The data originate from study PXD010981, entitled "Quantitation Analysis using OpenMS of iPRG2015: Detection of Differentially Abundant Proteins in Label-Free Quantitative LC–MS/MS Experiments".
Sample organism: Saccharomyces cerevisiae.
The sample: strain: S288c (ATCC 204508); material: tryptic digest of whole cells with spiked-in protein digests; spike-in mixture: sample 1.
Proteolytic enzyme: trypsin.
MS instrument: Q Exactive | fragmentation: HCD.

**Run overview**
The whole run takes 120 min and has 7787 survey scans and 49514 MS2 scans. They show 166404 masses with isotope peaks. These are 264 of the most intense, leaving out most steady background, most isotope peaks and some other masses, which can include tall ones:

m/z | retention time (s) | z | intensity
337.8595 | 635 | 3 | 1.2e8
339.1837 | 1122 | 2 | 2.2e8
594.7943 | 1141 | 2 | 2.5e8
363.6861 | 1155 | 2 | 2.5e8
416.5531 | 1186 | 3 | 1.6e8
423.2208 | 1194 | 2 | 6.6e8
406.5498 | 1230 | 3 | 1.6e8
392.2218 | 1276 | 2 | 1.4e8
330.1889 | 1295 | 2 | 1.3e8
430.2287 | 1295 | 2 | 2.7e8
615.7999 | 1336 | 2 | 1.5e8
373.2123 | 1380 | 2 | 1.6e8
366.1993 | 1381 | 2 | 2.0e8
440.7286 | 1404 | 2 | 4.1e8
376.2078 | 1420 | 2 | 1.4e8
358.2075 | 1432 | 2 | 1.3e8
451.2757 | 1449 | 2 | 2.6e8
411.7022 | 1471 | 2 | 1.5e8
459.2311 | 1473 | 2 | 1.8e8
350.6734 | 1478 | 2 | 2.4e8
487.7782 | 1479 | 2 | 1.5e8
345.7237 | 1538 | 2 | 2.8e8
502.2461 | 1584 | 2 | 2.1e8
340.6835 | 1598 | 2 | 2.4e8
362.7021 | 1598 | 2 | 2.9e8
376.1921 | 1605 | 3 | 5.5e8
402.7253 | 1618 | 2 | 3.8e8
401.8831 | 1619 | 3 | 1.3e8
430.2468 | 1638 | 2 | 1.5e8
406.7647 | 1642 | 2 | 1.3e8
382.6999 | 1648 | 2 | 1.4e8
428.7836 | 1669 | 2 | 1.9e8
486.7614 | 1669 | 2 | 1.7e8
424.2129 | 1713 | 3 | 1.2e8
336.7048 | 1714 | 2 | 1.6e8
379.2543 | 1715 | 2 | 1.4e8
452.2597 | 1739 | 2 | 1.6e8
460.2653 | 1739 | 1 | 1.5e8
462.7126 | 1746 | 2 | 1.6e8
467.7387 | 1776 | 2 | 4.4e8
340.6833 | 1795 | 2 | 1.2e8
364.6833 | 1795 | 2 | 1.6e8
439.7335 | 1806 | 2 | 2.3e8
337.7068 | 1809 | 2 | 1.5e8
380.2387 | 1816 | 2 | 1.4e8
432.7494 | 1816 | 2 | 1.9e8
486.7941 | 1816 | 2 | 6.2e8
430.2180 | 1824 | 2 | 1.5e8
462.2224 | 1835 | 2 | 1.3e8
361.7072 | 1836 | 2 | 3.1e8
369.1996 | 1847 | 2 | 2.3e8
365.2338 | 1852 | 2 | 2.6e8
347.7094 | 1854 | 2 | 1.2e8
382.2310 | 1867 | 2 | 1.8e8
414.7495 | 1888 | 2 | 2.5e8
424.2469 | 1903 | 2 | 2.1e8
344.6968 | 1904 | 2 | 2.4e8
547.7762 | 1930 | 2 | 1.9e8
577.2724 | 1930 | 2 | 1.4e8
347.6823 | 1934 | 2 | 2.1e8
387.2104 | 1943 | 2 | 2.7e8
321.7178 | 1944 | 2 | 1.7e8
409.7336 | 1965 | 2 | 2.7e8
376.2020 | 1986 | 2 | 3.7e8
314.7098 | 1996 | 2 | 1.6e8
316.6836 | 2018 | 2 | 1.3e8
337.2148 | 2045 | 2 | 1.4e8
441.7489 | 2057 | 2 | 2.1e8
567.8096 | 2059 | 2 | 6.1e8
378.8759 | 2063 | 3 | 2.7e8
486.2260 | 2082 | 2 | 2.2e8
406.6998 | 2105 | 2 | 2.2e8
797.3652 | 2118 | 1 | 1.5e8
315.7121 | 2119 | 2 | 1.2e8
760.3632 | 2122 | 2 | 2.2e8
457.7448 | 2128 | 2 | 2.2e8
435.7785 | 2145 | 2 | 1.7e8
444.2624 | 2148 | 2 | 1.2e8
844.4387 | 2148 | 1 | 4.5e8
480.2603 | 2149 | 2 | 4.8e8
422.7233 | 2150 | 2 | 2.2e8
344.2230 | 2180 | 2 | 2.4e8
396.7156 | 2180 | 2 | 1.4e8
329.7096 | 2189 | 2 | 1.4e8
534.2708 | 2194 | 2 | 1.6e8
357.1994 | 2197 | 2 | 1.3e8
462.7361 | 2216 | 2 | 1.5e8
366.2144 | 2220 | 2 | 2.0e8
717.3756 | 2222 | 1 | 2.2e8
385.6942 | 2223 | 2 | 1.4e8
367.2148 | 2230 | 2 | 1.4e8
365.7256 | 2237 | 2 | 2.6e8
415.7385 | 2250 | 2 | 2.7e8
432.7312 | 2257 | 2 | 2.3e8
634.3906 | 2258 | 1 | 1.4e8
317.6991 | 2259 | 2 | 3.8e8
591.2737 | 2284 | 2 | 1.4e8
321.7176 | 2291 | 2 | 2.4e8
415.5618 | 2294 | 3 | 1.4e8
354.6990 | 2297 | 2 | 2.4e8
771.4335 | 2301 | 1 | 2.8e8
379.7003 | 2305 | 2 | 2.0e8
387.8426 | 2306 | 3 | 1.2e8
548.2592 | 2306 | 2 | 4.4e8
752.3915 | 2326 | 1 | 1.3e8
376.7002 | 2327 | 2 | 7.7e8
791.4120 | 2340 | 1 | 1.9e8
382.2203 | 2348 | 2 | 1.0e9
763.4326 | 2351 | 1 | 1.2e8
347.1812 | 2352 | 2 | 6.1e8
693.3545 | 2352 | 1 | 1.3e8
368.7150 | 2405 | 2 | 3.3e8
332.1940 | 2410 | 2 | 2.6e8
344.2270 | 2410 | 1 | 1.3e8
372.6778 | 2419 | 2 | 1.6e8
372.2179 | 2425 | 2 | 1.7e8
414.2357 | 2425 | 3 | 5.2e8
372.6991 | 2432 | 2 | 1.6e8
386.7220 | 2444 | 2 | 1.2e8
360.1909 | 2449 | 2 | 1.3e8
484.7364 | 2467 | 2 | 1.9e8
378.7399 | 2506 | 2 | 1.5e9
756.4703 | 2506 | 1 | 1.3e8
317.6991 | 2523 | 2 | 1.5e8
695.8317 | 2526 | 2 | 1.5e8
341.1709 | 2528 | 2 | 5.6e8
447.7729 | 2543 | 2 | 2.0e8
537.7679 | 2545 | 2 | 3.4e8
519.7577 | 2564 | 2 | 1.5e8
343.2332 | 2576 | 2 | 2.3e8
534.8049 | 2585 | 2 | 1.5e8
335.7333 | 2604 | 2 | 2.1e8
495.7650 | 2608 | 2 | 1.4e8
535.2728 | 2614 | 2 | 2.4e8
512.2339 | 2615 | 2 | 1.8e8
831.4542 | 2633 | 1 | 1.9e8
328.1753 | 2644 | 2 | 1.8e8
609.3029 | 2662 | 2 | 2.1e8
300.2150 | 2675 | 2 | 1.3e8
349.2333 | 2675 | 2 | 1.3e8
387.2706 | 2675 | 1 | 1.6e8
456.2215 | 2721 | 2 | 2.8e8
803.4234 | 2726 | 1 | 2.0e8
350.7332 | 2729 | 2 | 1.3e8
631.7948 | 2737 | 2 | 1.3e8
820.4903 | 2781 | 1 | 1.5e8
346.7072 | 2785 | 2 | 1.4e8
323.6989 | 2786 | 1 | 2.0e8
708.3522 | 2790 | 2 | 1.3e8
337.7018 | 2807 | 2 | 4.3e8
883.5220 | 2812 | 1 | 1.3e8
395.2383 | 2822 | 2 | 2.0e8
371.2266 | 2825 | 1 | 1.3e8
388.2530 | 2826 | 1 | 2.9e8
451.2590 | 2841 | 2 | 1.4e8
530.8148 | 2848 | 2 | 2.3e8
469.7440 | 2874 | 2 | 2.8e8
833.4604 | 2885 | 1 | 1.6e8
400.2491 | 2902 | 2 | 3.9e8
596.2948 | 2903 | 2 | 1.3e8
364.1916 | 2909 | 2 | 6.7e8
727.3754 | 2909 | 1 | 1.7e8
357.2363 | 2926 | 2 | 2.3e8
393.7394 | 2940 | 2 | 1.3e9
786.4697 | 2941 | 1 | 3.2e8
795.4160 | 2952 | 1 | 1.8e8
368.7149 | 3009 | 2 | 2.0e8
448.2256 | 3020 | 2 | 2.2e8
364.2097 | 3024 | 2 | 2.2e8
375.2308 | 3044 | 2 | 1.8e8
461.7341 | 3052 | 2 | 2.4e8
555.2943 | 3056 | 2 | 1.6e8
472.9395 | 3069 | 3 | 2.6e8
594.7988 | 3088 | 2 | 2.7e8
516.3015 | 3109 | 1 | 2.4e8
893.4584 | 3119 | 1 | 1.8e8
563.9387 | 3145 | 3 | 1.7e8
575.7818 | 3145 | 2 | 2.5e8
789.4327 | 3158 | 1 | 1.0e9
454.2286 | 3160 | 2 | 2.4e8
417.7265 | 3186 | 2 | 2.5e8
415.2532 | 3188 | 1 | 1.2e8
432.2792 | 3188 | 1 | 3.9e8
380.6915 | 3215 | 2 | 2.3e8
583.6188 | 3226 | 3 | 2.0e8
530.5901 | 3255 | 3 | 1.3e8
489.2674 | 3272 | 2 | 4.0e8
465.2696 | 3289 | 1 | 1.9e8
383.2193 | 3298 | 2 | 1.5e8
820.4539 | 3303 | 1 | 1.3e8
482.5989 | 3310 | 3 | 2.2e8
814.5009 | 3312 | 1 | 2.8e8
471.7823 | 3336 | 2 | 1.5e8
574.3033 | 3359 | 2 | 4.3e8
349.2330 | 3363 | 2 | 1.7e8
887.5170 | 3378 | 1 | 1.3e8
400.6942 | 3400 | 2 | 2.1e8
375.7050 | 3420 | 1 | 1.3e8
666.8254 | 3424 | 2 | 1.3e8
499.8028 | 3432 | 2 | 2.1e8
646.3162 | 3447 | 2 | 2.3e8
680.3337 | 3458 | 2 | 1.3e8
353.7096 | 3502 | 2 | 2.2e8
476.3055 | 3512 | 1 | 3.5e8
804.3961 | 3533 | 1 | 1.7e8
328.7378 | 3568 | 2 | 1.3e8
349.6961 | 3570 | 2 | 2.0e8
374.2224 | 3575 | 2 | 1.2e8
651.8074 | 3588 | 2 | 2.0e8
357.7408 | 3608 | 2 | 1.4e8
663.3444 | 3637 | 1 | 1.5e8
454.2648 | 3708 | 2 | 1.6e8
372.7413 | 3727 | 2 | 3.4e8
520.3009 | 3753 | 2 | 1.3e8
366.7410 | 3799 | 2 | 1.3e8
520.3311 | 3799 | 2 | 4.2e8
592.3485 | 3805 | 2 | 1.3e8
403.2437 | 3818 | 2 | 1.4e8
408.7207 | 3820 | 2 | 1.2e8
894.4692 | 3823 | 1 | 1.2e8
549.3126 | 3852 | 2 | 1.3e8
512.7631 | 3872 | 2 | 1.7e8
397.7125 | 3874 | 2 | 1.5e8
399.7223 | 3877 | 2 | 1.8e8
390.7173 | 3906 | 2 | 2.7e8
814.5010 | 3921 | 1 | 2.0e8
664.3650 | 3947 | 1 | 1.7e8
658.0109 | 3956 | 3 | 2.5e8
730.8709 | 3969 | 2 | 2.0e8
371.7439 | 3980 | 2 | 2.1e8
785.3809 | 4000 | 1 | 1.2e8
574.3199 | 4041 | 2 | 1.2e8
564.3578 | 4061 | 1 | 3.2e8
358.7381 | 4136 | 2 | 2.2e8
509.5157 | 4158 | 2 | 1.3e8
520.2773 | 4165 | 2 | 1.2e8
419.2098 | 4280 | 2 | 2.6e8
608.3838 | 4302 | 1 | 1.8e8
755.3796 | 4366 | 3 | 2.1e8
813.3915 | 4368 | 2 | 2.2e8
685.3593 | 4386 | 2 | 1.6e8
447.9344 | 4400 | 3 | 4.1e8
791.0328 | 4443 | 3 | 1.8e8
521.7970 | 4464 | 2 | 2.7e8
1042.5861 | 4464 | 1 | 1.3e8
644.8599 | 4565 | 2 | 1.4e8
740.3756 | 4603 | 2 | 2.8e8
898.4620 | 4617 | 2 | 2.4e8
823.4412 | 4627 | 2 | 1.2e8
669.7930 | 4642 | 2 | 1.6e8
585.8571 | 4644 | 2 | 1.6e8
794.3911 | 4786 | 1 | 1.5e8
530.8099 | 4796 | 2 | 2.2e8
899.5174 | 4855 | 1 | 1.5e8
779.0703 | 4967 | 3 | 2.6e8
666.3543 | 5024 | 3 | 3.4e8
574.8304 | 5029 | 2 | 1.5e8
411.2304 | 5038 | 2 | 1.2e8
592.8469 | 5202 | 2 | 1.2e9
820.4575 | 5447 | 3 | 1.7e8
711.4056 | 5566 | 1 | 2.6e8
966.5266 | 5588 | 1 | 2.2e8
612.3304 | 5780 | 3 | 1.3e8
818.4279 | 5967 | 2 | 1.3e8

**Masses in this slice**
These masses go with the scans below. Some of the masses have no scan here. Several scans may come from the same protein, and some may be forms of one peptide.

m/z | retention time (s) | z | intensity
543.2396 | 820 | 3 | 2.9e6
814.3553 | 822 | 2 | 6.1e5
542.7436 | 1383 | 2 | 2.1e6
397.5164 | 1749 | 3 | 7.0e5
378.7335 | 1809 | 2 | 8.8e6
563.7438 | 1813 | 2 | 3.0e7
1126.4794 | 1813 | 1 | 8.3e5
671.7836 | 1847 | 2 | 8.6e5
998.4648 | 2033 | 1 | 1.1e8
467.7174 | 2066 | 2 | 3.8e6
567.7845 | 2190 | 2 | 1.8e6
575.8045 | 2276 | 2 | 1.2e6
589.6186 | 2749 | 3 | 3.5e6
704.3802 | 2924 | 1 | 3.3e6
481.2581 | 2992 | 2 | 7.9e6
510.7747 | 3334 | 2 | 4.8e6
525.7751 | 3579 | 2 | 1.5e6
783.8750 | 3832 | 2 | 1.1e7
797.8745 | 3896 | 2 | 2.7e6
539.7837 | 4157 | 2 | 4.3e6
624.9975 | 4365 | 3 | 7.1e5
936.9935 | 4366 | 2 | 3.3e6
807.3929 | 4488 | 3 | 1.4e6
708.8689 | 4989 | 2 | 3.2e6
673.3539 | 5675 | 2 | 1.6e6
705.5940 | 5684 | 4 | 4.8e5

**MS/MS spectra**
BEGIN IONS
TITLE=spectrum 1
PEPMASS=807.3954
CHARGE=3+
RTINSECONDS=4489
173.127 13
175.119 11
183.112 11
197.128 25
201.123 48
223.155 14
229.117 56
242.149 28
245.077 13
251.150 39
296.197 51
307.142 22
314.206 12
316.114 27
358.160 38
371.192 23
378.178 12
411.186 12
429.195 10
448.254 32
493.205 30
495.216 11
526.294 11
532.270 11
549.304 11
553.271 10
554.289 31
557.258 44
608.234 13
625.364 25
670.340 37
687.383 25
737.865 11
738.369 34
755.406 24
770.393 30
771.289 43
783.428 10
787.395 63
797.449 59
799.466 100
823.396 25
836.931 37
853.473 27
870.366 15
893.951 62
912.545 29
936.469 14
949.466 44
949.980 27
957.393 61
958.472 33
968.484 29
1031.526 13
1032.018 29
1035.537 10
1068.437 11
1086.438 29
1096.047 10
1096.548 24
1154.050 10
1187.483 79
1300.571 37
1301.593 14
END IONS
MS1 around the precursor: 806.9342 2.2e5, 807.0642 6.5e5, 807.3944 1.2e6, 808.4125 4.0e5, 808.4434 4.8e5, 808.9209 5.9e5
Sequence: LDEFQ(deam)NVVNTQSLEDDRLQR
Probability correct: 0.70
Other contenders: LDEFQNVVNTQSLEDDRLQR picked at isotope +1 0.20; LDEFQN(deam)VVNTQSLEDDRLQR 0.10
Source protein: eIF-2-alpha kinase GCN2 (GCN2, P15442)
Peak identities under the best match: 175.119 -> y1; 201.123 -> a2; 229.117 -> b2; 358.160 -> b3; 687.383 -> y5; 737.865 -> y12^2; 787.395 -> y13^2; 836.931 -> y14^2; 893.951 -> y15^2; 949.466 -> y16-H2O^2; 958.472 -> y16^2; 1032.018 -> y17^2; 1096.548 -> y18^2; 1154.050 -> y19^2

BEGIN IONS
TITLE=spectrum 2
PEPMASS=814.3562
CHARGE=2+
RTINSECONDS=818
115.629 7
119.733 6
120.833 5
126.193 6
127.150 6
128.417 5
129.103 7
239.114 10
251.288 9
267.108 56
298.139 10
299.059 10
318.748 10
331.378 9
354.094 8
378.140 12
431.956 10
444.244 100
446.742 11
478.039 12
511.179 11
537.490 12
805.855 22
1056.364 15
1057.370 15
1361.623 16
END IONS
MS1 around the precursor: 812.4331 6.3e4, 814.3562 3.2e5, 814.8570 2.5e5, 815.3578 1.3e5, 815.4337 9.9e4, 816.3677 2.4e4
Sequence: HEEDEEESAKPAEK
Probability correct: 0.90
Source protein: FK506-binding protein 4 (FPR4, Q06205)
Peak identities: 129.103 -> y1-H2O; 239.114 -> a2; 267.108 -> b2; 298.139 -> int(PAE); 378.140 -> b3-H2O; 444.244 -> y4; 511.179 -> b4; 805.855 -> precursor-NH3^2; 1056.364 -> b9; 1057.370 -> b9 M+1; 1361.623 -> y12

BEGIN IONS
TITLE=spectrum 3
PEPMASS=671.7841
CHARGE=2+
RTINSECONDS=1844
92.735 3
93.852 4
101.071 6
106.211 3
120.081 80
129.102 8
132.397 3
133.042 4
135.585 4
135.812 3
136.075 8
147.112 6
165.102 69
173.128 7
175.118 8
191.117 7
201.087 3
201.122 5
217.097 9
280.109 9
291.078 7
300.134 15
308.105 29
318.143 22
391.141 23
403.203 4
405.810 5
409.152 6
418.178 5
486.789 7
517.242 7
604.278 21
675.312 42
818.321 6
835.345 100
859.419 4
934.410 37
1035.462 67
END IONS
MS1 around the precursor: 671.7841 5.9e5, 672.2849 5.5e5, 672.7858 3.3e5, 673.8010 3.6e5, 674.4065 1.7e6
Sequence: FC(cam)TVC(cam)ASNNNR
Probability correct: 0.99
Source protein: RNA polymerase II subunit A C-terminal domain phosphatase SSU72 (SSU72, P53538)
Peak identities: 120.081 -> imm F; 133.042 -> imm C(cam); 173.128 -> int(TV-CO); 175.118 -> y1; 201.122 -> int(TV); 280.109 -> a2; 308.105 -> b2; 391.141 -> b3-H2O; 403.203 -> y3; 409.152 -> b3; 418.178 -> y7^2; 517.242 -> y4; 604.278 -> y5; 675.312 -> y6; 818.321 -> y7-NH3; 835.345 -> y7; 934.410 -> y8; 1035.462 -> y9

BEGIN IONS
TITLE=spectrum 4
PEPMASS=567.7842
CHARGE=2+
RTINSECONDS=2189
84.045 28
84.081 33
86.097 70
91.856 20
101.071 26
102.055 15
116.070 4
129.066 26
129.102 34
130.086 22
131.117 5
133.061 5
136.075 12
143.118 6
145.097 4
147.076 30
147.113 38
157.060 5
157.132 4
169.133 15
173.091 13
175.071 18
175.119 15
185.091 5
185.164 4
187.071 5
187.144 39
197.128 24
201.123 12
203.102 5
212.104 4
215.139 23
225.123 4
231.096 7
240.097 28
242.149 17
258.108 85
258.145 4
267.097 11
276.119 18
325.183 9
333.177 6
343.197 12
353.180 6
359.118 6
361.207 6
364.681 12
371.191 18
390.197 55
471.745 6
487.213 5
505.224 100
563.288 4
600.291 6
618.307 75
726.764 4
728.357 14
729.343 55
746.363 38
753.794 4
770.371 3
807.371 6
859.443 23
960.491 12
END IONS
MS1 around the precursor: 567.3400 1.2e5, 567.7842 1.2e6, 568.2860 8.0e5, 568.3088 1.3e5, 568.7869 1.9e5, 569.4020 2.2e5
Sequence: SSTLQIN(deam)GGEK
Probability correct: 0.99
Source protein: Ceramide-binding protein SVF1 (SVF1, Q05515)
Peak identities: 84.045 -> imm E-H2O; 84.081 -> imm K-NH3; 86.097 -> imm L/I; 101.071 -> imm Q; 102.055 -> imm E; 129.102 -> y1-H2O; 130.086 -> y1-NH3; 147.076 -> a2; 147.113 -> y1; 157.060 -> b2-H2O; 175.071 -> b2; 187.071 -> int(GE); 187.144 -> int(TL-CO); 197.128 -> int(TL-H2O); 215.139 -> int(TL); 242.149 -> int(LQ); 258.108 -> b3-H2O; 258.145 -> y2-H2O; 276.119 -> b3; 333.177 -> y3; 343.197 -> int(TLQ); 359.118 -> int(N(deam)GGE); 364.681 -> y7-H2O^2; 371.191 -> b4-H2O; 390.197 -> y4; 471.745 -> y9-H2O^2; 487.213 -> y5-H2O; 505.224 -> y5; 618.307 -> y6; 729.343 -> y7-NH3; 746.363 -> y7; 859.443 -> y8; 960.491 -> y9

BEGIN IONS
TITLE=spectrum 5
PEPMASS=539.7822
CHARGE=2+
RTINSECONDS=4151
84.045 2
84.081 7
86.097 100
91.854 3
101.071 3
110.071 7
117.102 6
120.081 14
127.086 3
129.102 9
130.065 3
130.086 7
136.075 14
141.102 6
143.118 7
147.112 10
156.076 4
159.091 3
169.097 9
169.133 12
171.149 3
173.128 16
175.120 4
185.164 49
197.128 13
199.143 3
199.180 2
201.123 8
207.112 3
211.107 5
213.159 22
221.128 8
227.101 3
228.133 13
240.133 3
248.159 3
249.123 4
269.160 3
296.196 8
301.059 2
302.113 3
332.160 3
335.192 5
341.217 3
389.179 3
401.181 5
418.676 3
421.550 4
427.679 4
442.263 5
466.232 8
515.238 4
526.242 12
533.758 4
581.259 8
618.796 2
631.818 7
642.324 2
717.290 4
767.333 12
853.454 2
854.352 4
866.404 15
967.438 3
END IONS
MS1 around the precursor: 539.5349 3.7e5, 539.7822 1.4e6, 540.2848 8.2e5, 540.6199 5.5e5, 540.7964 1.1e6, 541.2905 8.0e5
Sequence: IVVWDMSTK
Probability correct: 0.99
Source protein: Protein MAK11 (MAK11, P20484)
Peak identities: 84.081 -> imm K-NH3; 86.097 -> imm L/I; 129.102 -> y1-H2O; 130.086 -> y1-NH3; 147.112 -> y1; 159.091 -> imm W; 171.149 -> int(VV-CO); 185.164 -> a2; 199.143 -> int(VV); 213.159 -> b2; 248.159 -> y2; 302.113 -> int(WD); 335.192 -> y3; 401.181 -> int(VWD); 466.232 -> y4; 581.259 -> y5; 767.333 -> y6; 866.404 -> y7

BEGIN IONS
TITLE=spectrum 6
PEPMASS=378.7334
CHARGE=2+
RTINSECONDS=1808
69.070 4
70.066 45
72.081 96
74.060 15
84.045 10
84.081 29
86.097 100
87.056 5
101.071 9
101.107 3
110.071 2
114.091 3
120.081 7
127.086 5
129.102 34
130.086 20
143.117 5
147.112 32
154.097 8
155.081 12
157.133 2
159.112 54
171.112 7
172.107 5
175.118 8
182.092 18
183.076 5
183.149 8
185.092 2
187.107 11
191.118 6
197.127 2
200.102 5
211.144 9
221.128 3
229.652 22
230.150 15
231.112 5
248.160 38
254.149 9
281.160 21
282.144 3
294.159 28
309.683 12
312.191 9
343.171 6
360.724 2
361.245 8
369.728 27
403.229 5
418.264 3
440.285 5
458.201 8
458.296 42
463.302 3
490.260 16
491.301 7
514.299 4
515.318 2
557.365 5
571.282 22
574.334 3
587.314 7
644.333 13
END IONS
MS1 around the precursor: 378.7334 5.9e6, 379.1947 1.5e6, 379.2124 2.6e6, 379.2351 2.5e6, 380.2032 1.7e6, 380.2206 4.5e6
Sequence: QAVPLTK
Probability correct: 0.99
Source protein: Omega-amidase NIT3 (NIT3, P49954)
Peak identities: 70.066 -> imm P; 72.081 -> imm V; 74.060 -> imm T; 84.045 -> imm Q-NH3; 84.081 -> imm K-NH3; 86.097 -> imm L/I; 101.071 -> a1; 101.107 -> imm K; 129.102 -> y1-H2O; 130.086 -> y1-NH3; 143.117 -> int(AV-CO); 147.112 -> y1; 171.112 -> int(AV); 172.107 -> a2; 182.092 -> b2-H2O; 183.076 -> b2-NH3; 183.149 -> int(PL-CO); 197.127 -> int(VP); 200.102 -> b2; 211.144 -> int(PL); 229.652 -> y4^2; 230.150 -> y2-H2O; 248.160 -> y2; 281.160 -> b3-H2O; 282.144 -> b3-NH3; 312.191 -> int(PLT); 361.245 -> y3; 369.728 -> precursor-H2O^2; 440.285 -> y4-H2O; 458.296 -> y4; 491.301 -> b5-H2O; 557.365 -> y5

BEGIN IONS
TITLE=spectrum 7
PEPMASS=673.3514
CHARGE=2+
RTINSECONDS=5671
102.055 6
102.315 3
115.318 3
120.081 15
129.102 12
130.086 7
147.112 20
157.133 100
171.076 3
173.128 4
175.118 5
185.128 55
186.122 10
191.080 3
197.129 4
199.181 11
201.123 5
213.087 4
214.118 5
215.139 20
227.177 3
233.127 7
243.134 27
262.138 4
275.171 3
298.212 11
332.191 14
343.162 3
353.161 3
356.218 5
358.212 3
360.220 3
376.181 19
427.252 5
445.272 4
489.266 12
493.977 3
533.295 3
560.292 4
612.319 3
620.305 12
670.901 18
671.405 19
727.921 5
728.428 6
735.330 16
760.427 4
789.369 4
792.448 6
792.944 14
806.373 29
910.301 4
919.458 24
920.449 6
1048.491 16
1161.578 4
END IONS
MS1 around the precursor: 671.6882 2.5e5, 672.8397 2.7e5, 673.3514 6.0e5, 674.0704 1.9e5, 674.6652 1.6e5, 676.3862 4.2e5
Sequence: AILELADMLNDK
Probability correct: 0.99
Source protein: RNA polymerase II subunit A C-terminal domain phosphatase SSU72 (SSU72, P53538)
Peak identities: 102.055 -> imm E; 129.102 -> y1-H2O; 130.086 -> y1-NH3; 147.112 -> y1; 157.133 -> a2; 185.128 -> b2; 215.139 -> int(LE-CO); 243.134 -> int(LE); 262.138 -> y2; 298.212 -> b3; 343.162 -> int(LND); 356.218 -> int(ILE); 376.181 -> y3; 427.252 -> b4; 489.266 -> y4; 620.305 -> y5; 735.330 -> y6; 806.373 -> y7; 919.458 -> y8; 1048.491 -> y9; 1161.578 -> y10

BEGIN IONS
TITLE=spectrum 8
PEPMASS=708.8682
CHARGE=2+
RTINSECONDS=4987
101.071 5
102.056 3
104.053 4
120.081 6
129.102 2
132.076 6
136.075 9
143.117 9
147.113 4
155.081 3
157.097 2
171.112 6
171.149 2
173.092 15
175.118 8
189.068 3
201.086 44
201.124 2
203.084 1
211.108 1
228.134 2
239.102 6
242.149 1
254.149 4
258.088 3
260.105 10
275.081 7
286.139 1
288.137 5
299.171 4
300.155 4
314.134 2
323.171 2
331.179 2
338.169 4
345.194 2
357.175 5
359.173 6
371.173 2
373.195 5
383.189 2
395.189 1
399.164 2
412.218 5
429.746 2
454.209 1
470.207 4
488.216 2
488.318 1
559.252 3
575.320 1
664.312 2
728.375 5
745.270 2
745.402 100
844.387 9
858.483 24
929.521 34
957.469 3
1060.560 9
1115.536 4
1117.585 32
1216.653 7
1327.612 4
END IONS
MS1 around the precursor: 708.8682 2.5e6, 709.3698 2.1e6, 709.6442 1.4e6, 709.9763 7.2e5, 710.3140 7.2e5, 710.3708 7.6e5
Sequence: AEVGMALPC(cam)LTVR
Probability correct: 0.99
Source protein: Protein SSD1 (SSD1, P24276)
Peak identities: 102.056 -> imm E; 104.053 -> imm M; 129.102 -> int(VG-CO); 157.097 -> int(VG); 173.092 -> a2; 175.118 -> y1; 189.068 -> int(GM); 201.086 -> b2; 201.124 -> int(TV); 203.084 -> int(MA); 258.088 -> int(PC(cam)); 260.105 -> int(GMA); 286.139 -> int(EVG); 288.137 -> int(VGM); 300.155 -> b3; 357.175 -> b4; 359.173 -> int(VGMA); 371.173 -> int(LPC(cam)); 429.746 -> y7^2; 470.207 -> b5-H2O; 488.216 -> b5; 488.318 -> y4; 559.252 -> b6; 728.375 -> y6-NH3; 745.402 -> y6; 858.483 -> y7; 929.521 -> y8; 1060.560 -> y9; 1117.585 -> y10; 1216.653 -> y11

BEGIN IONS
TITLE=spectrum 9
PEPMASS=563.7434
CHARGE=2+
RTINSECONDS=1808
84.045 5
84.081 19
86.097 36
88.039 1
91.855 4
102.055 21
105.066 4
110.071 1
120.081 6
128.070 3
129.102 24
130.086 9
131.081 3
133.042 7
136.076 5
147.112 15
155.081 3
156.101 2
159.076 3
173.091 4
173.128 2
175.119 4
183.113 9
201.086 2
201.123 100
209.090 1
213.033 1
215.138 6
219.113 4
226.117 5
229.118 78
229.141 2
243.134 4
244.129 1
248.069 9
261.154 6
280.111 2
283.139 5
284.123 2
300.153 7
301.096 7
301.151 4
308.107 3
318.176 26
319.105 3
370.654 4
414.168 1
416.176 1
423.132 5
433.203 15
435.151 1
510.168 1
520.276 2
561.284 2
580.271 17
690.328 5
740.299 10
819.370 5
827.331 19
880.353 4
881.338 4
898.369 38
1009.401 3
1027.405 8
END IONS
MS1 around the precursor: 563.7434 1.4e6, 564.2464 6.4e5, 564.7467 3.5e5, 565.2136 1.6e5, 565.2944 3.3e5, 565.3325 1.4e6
Sequence: VEASC(cam)FDGNK
Probability correct: 0.99
Source protein: Eukaryotic translation initiation factor 1A (TIF11, P38912)
Peak identities: 84.045 -> imm E-H2O; 84.081 -> imm K-NH3; 88.039 -> imm D; 102.055 -> imm E; 120.081 -> imm F; 129.102 -> y1-H2O; 130.086 -> y1-NH3; 131.081 -> int(AS-CO); 133.042 -> imm C(cam); 147.112 -> y1; 159.076 -> int(AS); 173.091 -> int(EA-CO); 201.086 -> int(EA); 201.123 -> a2; 229.118 -> b2; 244.129 -> y2-NH3; 248.069 -> int(SC(cam)); 261.154 -> y2; 280.111 -> int(C(cam)F-CO); 300.153 -> b3; 301.096 -> int(ASC(cam)-H2O); 301.151 -> y3-NH3; 308.107 -> int(C(cam)F); 318.176 -> y3; 319.105 -> int(ASC(cam)); 370.654 -> y6^2; 414.168 -> y7^2; 416.176 -> y4-NH3; 423.132 -> int(C(cam)FD); 433.203 -> y4; 580.271 -> y5; 740.299 -> y6; 827.331 -> y7; 880.353 -> y8-H2O; 881.338 -> y8-NH3; 898.369 -> y8; 1009.401 -> y9-H2O; 1027.405 -> y9

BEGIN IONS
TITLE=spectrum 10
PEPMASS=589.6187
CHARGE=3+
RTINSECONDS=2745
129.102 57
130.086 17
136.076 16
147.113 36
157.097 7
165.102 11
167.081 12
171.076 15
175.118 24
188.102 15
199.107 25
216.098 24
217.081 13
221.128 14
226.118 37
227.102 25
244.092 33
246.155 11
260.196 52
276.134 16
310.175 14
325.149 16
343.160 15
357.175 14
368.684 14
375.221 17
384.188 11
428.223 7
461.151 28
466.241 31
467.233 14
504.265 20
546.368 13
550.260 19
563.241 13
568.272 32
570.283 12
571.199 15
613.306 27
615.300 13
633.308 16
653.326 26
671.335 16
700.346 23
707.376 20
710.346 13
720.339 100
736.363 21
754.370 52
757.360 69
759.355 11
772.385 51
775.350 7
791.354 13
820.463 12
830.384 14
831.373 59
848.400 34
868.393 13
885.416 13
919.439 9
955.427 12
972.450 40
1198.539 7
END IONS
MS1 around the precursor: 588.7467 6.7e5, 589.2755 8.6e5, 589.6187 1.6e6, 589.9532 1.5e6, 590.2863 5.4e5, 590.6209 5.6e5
Sequence: DGTKPATTFQSEEDIK
Probability correct: 0.99
Source protein: TATA-box-binding protein (SPT15, P13393)
Peak identities: 129.102 -> y1-H2O; 130.086 -> y1-NH3; 147.113 -> y1; 260.196 -> y2; 375.221 -> y3; 384.188 -> b4-H2O; 461.151 -> int(SEED); 504.265 -> y4; 570.283 -> b6; 615.300 -> y5-H2O; 633.308 -> y5; 653.326 -> b7-H2O; 671.335 -> b7; 720.339 -> y6; 754.370 -> b8-H2O; 772.385 -> b8; 830.384 -> y7-H2O; 831.373 -> y7-NH3; 848.400 -> y7

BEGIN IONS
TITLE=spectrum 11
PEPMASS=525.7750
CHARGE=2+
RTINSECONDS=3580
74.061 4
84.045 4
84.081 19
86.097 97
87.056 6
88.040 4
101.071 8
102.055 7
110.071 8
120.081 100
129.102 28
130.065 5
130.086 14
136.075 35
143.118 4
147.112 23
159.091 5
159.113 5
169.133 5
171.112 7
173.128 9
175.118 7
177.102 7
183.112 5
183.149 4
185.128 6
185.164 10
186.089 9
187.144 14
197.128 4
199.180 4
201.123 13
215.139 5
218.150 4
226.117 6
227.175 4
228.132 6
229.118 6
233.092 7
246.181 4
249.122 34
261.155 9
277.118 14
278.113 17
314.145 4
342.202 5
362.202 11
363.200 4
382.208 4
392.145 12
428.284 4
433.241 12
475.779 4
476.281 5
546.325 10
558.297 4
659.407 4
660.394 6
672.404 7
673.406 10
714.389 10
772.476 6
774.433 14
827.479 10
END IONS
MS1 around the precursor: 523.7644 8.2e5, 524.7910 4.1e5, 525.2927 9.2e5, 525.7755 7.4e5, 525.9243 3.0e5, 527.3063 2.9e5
Sequence: FEDLLATNK
Probability correct: 0.99
Source protein: Ino eighty subunit 3 (IES3, Q12345)
Peak identities: 74.061 -> imm T; 84.045 -> imm E-H2O; 84.081 -> imm K-NH3; 86.097 -> imm L/I; 87.056 -> imm N; 88.040 -> imm D; 102.055 -> imm E; 120.081 -> imm F; 129.102 -> y1-H2O; 130.086 -> y1-NH3; 147.112 -> y1; 185.128 -> int(LA); 199.180 -> int(LL-CO); 201.123 -> int(DL-CO); 227.175 -> int(LL); 229.118 -> int(DL); 249.122 -> a2; 261.155 -> y2; 277.118 -> b2; 342.202 -> int(DLL); 362.202 -> y3; 392.145 -> b3; 433.241 -> y4; 546.325 -> y5; 659.407 -> y6; 774.433 -> y7

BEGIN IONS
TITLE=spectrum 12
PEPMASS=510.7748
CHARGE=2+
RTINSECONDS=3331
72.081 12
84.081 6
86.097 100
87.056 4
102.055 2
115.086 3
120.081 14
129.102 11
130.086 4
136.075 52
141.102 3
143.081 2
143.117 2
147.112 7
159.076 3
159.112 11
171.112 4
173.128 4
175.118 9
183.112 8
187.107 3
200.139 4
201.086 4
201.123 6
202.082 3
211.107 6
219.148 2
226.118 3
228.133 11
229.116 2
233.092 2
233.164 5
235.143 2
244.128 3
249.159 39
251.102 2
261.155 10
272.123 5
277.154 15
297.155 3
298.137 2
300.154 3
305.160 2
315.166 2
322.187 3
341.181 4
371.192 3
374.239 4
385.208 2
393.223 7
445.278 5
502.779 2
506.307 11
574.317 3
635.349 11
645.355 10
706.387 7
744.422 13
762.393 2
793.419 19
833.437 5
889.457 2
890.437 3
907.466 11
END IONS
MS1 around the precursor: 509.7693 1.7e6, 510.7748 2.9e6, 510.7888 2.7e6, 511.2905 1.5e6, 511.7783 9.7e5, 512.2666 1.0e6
Sequence: INSAEIAFR
Probability correct: 0.99
Source protein: Ribosome-interacting GTPase 1 (RBG1, P39729)
Peak identities: 86.097 -> imm L/I; 87.056 -> imm N; 102.055 -> imm E; 120.081 -> imm F; 159.076 -> int(SA); 175.118 -> y1; 200.139 -> a2; 201.086 -> int(AE); 202.082 -> int(NS); 211.107 -> b2-NH3; 228.133 -> b2; 297.155 -> b3-H2O; 298.137 -> b3-NH3; 305.160 -> y2-NH3; 315.166 -> b3; 322.187 -> y2; 385.208 -> int(AEIA); 393.223 -> y3; 506.307 -> y4; 635.349 -> y5; 706.387 -> y6; 793.419 -> y7; 889.457 -> y8-H2O; 890.437 -> y8-NH3; 907.466 -> y8

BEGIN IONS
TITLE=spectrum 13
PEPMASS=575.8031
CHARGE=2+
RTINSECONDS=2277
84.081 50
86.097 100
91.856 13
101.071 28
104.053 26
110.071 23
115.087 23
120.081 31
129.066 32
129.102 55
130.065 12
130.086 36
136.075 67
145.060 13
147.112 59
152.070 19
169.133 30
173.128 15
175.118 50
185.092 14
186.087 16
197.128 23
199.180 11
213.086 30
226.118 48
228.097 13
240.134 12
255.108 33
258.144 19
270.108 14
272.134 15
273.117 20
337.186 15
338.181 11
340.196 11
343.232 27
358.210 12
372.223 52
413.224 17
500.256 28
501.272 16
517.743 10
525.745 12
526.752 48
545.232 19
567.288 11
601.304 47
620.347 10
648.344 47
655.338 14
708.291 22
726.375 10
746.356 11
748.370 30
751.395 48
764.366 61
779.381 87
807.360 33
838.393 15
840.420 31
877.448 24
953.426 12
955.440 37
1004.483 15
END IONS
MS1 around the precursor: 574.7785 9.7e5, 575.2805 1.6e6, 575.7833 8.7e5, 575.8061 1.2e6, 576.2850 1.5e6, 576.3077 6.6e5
Sequence: RSSAVFMPQK
Probability correct: 0.90
Source protein: Protein SSD1 (SSD1, P24276)
Peak identities: 84.081 -> imm K-NH3; 101.071 -> imm Q; 104.053 -> imm M; 120.081 -> imm F; 129.102 -> y1-H2O; 130.086 -> y1-NH3; 147.112 -> y1; 258.144 -> y2-NH3; 372.223 -> y3; 501.272 -> b5; 567.288 -> precursor-NH3^2; 620.347 -> a6; 648.344 -> b6; 779.381 -> b7; 1004.483 -> b9

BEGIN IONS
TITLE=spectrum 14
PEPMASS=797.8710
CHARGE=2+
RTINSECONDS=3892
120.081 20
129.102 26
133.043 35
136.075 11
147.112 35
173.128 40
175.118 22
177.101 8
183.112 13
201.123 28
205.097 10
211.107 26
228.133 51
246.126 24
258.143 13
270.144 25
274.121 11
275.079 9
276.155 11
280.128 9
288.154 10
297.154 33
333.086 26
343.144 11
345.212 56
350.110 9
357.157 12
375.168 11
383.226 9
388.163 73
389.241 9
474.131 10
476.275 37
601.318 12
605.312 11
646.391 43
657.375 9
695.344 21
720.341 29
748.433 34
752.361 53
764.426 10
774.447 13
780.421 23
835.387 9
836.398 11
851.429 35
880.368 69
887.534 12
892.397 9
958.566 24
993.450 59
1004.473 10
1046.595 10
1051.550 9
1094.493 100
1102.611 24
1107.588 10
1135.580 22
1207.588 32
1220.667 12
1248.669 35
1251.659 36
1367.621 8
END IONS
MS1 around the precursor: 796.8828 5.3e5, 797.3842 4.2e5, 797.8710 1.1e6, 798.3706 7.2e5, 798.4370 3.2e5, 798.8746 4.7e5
Sequence: LNC(cam)LTLC(cam)DESIEK
Probability correct: 0.99
Source protein: Protein MAK11 (MAK11, P20484)
Peak identities: 129.102 -> y1-H2O; 133.043 -> imm C(cam); 147.112 -> y1; 211.107 -> b2-NH3; 228.133 -> b2; 258.143 -> y2-H2O; 276.155 -> y2; 357.157 -> int(C(cam)LT-H2O); 375.168 -> int(C(cam)LT); 388.163 -> b3; 389.241 -> y3; 476.275 -> y4; 605.312 -> y5; 720.341 -> y6; 880.368 -> y7; 993.450 -> y8; 1094.493 -> y9; 1207.588 -> y10; 1367.621 -> y11

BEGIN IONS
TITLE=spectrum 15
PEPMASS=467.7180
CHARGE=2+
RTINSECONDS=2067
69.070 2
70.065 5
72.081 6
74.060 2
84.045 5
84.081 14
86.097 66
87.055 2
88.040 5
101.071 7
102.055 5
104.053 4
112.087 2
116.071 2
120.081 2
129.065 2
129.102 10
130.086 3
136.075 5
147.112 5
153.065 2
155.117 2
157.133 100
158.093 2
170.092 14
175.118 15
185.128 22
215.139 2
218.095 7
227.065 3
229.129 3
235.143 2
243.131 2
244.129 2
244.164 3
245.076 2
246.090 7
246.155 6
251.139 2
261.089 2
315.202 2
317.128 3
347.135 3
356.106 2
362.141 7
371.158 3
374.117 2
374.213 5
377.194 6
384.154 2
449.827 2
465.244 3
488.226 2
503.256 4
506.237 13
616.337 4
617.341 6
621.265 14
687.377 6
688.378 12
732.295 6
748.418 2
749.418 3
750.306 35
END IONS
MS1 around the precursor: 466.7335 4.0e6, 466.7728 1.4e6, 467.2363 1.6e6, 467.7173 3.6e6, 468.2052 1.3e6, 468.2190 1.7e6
Sequence: AIEDEMAR
Probability correct: 0.99
Source protein: Ribosome-interacting GTPase 1 (RBG1, P39729)
Peak identities: 84.045 -> imm E-H2O; 86.097 -> imm L/I; 88.040 -> imm D; 102.055 -> imm E; 104.053 -> imm M; 112.087 -> imm R-NH3; 157.133 -> a2; 158.093 -> y1-NH3; 175.118 -> y1; 185.128 -> b2; 215.139 -> int(IE-CO); 227.065 -> int(ED-H2O); 229.129 -> y2-NH3; 243.131 -> int(IE); 245.076 -> int(ED); 246.155 -> y2; 261.089 -> int(EM); 356.106 -> int(EDE-H2O); 374.117 -> int(EDE); 377.194 -> y3; 488.226 -> y4-H2O; 506.237 -> y4; 621.265 -> y5; 732.295 -> y6-H2O; 750.306 -> y6

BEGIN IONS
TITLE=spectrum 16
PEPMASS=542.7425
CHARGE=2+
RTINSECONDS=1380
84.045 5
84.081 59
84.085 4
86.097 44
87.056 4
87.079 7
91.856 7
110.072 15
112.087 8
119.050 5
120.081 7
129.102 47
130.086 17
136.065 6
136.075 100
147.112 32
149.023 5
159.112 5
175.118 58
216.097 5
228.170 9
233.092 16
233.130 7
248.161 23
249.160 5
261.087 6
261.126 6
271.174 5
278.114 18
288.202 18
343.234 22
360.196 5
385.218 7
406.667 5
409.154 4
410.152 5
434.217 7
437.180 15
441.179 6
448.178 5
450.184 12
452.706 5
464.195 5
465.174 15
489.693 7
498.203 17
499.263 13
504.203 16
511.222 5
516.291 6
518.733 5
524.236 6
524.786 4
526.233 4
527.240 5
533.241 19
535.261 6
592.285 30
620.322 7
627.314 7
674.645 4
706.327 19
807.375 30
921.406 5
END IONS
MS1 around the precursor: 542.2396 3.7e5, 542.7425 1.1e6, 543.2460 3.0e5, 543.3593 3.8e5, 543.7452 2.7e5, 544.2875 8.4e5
Sequence: YNTNGTC(cam)VR
Probability correct: 0.99
Source protein: Protein MAK11 (MAK11, P20484)
Peak identities: 87.056 -> imm N; 112.087 -> imm R-NH3; 136.075 -> imm Y; 175.118 -> y1; 261.087 -> b2-NH3; 278.114 -> b2; 434.217 -> y3; 535.261 -> y4; 592.285 -> y5; 706.327 -> y6; 807.375 -> y7

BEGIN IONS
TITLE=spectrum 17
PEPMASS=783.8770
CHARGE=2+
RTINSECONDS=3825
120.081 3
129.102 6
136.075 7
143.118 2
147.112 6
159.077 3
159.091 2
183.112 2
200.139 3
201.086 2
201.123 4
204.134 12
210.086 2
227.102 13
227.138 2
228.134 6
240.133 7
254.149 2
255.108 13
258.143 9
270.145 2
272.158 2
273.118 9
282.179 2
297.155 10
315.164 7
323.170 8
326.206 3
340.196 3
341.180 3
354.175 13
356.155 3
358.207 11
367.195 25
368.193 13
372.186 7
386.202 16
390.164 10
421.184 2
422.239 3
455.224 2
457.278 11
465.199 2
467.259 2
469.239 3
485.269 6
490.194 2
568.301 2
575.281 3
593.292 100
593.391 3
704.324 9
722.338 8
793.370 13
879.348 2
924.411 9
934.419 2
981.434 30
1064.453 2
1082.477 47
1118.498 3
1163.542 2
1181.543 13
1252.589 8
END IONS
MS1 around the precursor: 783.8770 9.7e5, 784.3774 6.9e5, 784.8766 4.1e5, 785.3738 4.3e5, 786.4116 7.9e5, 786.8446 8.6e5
Sequence: GGISAVTGMAEPEYGK
Probability correct: 0.99
Source protein: Ceramide-binding protein SVF1 (SVF1, Q05515)
Peak identities: 129.102 -> y1-H2O; 136.075 -> imm Y; 147.112 -> y1; 159.077 -> int(SA); 183.112 -> int(IS-H2O); 200.139 -> a3; 201.086 -> int(AE); 201.123 -> int(IS); 204.134 -> y2; 227.102 -> int(EP); 228.134 -> b3; 240.133 -> int(GIS-H2O); 254.149 -> int(ISA-H2O); 258.143 -> int(GIS); 272.158 -> int(ISA); 297.155 -> b4-H2O; 315.164 -> b4; 358.207 -> a5; 367.195 -> y3; 368.193 -> b5-H2O; 386.202 -> b5; 390.164 -> int(PEY); 457.278 -> a6; 467.259 -> b6-H2O; 485.269 -> b6; 568.301 -> b7-H2O; 575.281 -> y5-H2O; 593.292 -> y5; 704.324 -> y6-H2O; 722.338 -> y6; 793.370 -> y7; 924.411 -> y8; 981.434 -> y9; 1082.477 -> y10; 1163.542 -> y11-H2O; 1181.543 -> y11; 1252.589 -> y12

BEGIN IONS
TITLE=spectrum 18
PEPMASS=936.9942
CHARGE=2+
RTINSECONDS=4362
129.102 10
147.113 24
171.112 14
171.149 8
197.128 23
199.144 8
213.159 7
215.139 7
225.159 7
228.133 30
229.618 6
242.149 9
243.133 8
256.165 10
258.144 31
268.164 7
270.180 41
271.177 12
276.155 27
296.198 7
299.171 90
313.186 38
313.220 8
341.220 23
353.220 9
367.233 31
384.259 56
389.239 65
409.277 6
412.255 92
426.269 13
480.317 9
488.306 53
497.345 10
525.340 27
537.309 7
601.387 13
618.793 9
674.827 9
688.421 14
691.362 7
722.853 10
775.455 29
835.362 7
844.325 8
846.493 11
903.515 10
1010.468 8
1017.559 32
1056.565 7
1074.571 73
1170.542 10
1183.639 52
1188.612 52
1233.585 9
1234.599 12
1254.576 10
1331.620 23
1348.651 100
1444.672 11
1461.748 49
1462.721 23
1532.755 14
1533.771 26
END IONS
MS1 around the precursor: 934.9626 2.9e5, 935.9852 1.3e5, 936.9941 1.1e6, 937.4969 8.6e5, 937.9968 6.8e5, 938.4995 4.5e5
Sequence: IGVAAIC(cam)NGGGGASSIVIEK
Probability correct: 0.99
Source protein: Acetyl-CoA acetyltransferase (ERG10, P41338)
Peak identities: 129.102 -> y1-H2O; 147.113 -> y1; 171.112 -> b2; 213.159 -> int(IV); 215.139 -> int(IE-CO); 228.133 -> int(GVA); 242.149 -> int(VAA); 243.133 -> int(IE); 256.165 -> int(AAI); 258.144 -> y2-H2O; 270.180 -> b3; 276.155 -> y2; 299.171 -> int(GVAA); 313.220 -> a4; 341.220 -> b4; 384.259 -> a5; 389.239 -> y3; 412.255 -> b5; 488.306 -> y4; 497.345 -> a6; 525.340 -> b6; 601.387 -> y5; 674.827 -> y14^2; 688.421 -> y6; 722.853 -> y15-NH3^2; 775.455 -> y7; 846.493 -> y8; 903.515 -> y9; 1010.468 -> b12-NH3; 1017.559 -> y11; 1056.565 -> y12-H2O; 1074.571 -> y12; 1188.612 -> y13; 1254.576 -> b15-H2O; 1331.620 -> y14-NH3; 1348.651 -> y14; 1461.748 -> y15; 1532.755 -> y16; 1533.771 -> y16 M+1

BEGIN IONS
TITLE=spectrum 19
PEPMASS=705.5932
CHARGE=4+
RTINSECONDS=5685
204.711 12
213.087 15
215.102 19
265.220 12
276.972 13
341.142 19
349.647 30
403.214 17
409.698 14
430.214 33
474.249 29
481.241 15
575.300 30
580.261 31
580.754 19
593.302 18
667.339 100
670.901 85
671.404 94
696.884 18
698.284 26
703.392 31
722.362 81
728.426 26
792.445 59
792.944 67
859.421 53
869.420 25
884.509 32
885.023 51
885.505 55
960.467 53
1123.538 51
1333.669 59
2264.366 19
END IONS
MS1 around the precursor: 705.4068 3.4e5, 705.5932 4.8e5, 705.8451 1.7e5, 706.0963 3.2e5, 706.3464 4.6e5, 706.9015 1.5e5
Sequence: VDPDQYGHYALNLPIYTHFTAPMR
Probability correct: 0.90
Source protein: Protein SSD1 (SSD1, P24276)
Peak identities: 213.087 -> int(DP); 215.102 -> b2; 341.142 -> int(PDQ); 403.214 -> y3; 430.214 -> y7^2; 474.249 -> y4; 575.300 -> y5; 667.339 -> y11^2; 698.284 -> int(PDQYGH); 722.362 -> y6; 859.421 -> y7; 960.467 -> y8; 1123.538 -> y9; 1333.669 -> y11

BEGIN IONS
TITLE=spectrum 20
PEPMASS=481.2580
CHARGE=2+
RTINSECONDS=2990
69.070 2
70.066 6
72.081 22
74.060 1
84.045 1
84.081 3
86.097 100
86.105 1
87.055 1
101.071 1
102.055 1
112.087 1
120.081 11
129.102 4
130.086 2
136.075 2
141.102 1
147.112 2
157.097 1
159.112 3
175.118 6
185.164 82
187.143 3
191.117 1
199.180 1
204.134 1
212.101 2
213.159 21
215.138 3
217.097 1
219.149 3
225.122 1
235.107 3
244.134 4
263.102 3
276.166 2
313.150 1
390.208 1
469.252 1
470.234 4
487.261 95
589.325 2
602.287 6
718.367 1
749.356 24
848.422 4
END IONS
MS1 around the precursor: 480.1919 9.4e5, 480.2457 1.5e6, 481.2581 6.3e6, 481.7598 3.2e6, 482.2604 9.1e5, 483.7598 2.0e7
Sequence: IVFDPNTR
Probability correct: 0.99
Source protein: TATA-box-binding protein (SPT15, P13393)
Peak identities: 70.066 -> imm P; 72.081 -> imm V; 74.060 -> imm T; 86.097 -> imm L/I; 87.055 -> imm N; 112.087 -> imm R-NH3; 120.081 -> imm F; 175.118 -> y1; 185.164 -> a2; 212.101 -> int(PN); 213.159 -> b2; 235.107 -> int(FD-CO); 244.134 -> y4^2; 263.102 -> int(FD); 276.166 -> y2; 313.150 -> int(PNT); 390.208 -> y3; 469.252 -> y4-H2O; 470.234 -> y4-NH3; 487.261 -> y4; 602.287 -> y5; 749.356 -> y6; 848.422 -> y7

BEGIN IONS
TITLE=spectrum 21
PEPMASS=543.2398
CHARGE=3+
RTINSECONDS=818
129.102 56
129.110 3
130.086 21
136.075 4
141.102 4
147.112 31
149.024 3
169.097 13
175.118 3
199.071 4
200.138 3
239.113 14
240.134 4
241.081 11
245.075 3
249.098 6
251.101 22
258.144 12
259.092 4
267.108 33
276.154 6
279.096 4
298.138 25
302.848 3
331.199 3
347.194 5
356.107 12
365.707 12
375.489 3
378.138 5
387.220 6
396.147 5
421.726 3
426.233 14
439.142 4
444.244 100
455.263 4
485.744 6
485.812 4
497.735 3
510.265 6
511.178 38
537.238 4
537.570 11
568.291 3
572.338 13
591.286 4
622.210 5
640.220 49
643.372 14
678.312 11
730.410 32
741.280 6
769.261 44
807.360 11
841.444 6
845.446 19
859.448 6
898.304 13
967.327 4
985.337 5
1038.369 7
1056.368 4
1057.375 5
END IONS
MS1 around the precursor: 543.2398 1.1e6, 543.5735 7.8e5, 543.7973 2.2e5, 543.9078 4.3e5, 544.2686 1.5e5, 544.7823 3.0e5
The same neutral mass as scan 2, in a different charge state and at about the same time. Recurring here: that scan's b2, b4, b9 and y4.
Sequence: HEEDEEESAKPAEK
Probability correct: 0.99
Source protein: FK506-binding protein 4 (FPR4, Q06205)
Peak identities: 129.102 -> y1-H2O; 130.086 -> y1-NH3; 141.102 -> int(PA-CO); 147.112 -> y1; 169.097 -> int(PA); 200.138 -> int(AK); 239.113 -> a2; 241.081 -> int(EE-H2O); 245.075 -> int(ED); 249.098 -> b2-H2O; 258.144 -> y2-H2O; 259.092 -> int(EE); 267.108 -> b2; 276.154 -> y2; 298.138 -> int(PAE); 347.194 -> y3; 365.707 -> y7^2; 378.138 -> b3-H2O; 396.147 -> b3; 426.233 -> y4-H2O; 444.244 -> y4; 485.744 -> y9-H2O^2; 511.178 -> b4; 537.238 -> precursor-H2O^3; 537.570 -> precursor-NH3^3; 572.338 -> y5; 622.210 -> b5-H2O; 640.220 -> b5; 643.372 -> y6; 730.410 -> y7; 769.261 -> b6; 841.444 -> y8-H2O; 859.448 -> y8; 898.304 -> b7; 967.327 -> b8-H2O; 985.337 -> b8; 1038.369 -> b9-H2O; 1056.368 -> b9; 1057.375 -> b9 M+1

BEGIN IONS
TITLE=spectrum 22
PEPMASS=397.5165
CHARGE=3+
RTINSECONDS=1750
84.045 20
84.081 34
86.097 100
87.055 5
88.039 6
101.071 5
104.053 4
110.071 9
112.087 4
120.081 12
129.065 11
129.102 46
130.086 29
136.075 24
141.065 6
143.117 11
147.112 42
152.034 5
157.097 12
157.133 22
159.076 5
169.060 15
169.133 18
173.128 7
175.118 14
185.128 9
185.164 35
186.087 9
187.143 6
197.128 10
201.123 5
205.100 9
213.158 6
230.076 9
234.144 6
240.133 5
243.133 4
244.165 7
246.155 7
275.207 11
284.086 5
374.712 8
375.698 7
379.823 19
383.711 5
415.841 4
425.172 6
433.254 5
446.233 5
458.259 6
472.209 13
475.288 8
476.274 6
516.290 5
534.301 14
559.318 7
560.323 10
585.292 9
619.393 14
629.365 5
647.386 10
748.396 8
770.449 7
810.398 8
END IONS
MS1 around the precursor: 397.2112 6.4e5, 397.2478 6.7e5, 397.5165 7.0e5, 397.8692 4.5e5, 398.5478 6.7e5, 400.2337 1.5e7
Sequence: QGDAAYLC(cam)HR
Probability correct: 0.90
Source protein: Inositol phosphosphingolipids phospholipase C (ISC1, P40015)
Peak identities: 84.045 -> imm Q-NH3; 86.097 -> imm L/I; 88.039 -> imm D; 101.071 -> a1; 110.071 -> imm H; 112.087 -> imm R-NH3; 136.075 -> imm Y; 169.060 -> b2-NH3; 175.118 -> y1; 186.087 -> b2; 284.086 -> b3-NH3; 425.172 -> b5-H2O; 472.209 -> y3; 585.292 -> y4

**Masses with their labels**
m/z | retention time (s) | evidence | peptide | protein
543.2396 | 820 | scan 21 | HEEDEEESAKPAEK | FPR4
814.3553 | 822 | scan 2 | HEEDEEESAKPAEK | FPR4
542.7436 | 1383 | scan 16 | YNTNGTC(cam)VR | MAK11
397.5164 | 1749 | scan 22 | QGDAAYLC(cam)HR | ISC1
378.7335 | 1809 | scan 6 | QAVPLTK | NIT3
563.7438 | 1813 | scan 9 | VEASC(cam)FDGNK | TIF11
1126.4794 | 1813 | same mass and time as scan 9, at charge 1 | VEASC(cam)FDGNK | TIF11
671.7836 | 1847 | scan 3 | FC(cam)TVC(cam)ASNNNR | SSU72
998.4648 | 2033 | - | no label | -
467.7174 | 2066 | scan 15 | AIEDEMAR | RBG1
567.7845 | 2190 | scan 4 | SSTLQIN(deam)GGEK | SVF1
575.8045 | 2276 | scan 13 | RSSAVFMPQK | SSD1
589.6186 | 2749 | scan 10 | DGTKPATTFQSEEDIK | SPT15
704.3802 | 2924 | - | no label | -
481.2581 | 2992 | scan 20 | IVFDPNTR | SPT15
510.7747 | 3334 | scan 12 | INSAEIAFR | RBG1
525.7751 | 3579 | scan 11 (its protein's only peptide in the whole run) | FEDLLATNK | IES3 (rests on one peptide)
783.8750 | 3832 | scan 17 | GGISAVTGMAEPEYGK | SVF1
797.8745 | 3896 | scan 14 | LNC(cam)LTLC(cam)DESIEK | MAK11
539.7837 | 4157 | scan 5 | IVVWDMSTK | MAK11
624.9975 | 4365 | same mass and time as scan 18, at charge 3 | IGVAAIC(cam)NGGGGASSIVIEK | ERG10
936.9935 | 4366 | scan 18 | IGVAAIC(cam)NGGGGASSIVIEK | ERG10
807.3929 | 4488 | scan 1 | LDEFQ(deam)NVVNTQSLEDDRLQR (modification uncertain) | GCN2
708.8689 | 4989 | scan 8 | AEVGMALPC(cam)LTVR | SSD1
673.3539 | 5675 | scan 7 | AILELADMLNDK | SSU72
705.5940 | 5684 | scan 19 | VDPDQYGHYALNLPIYTHFTAPMR | SSD1

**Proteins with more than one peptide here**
- Scans 3 and 7: 2 peptides of RNA polymerase II subunit A C-terminal domain phosphatase SSU72 (SSU72, P53538). These scans cover residues 11-21 and 157-168 of its 206 residues.
- Scans 4 and 17: 2 peptides of Ceramide-binding protein SVF1 (SVF1, Q05515). These scans cover residues 7-22 and 445-455 of its 481 residues.
- Scans 5, 14 and 16: 3 peptides of Protein MAK11 (MAK11, P20484). These scans cover residues 192-200, 326-334 and 346-358 of its 414 residues.
- Scans 8, 13 and 19: 3 peptides of Protein SSD1 (SSD1, P24276). These scans cover residues 750-759, 976-999 and 1229-1241 of its 1250 residues.
- Scans 10 and 20: 2 peptides of TATA-box-binding protein (SPT15, P13393). These scans cover residues 16-23 and 32-47 of its 240 residues.
- Scans 12 and 15: 2 peptides of Ribosome-interacting GTPase 1 (RBG1, P39729). These scans cover residues 10-17 and 215-223 of its 369 residues.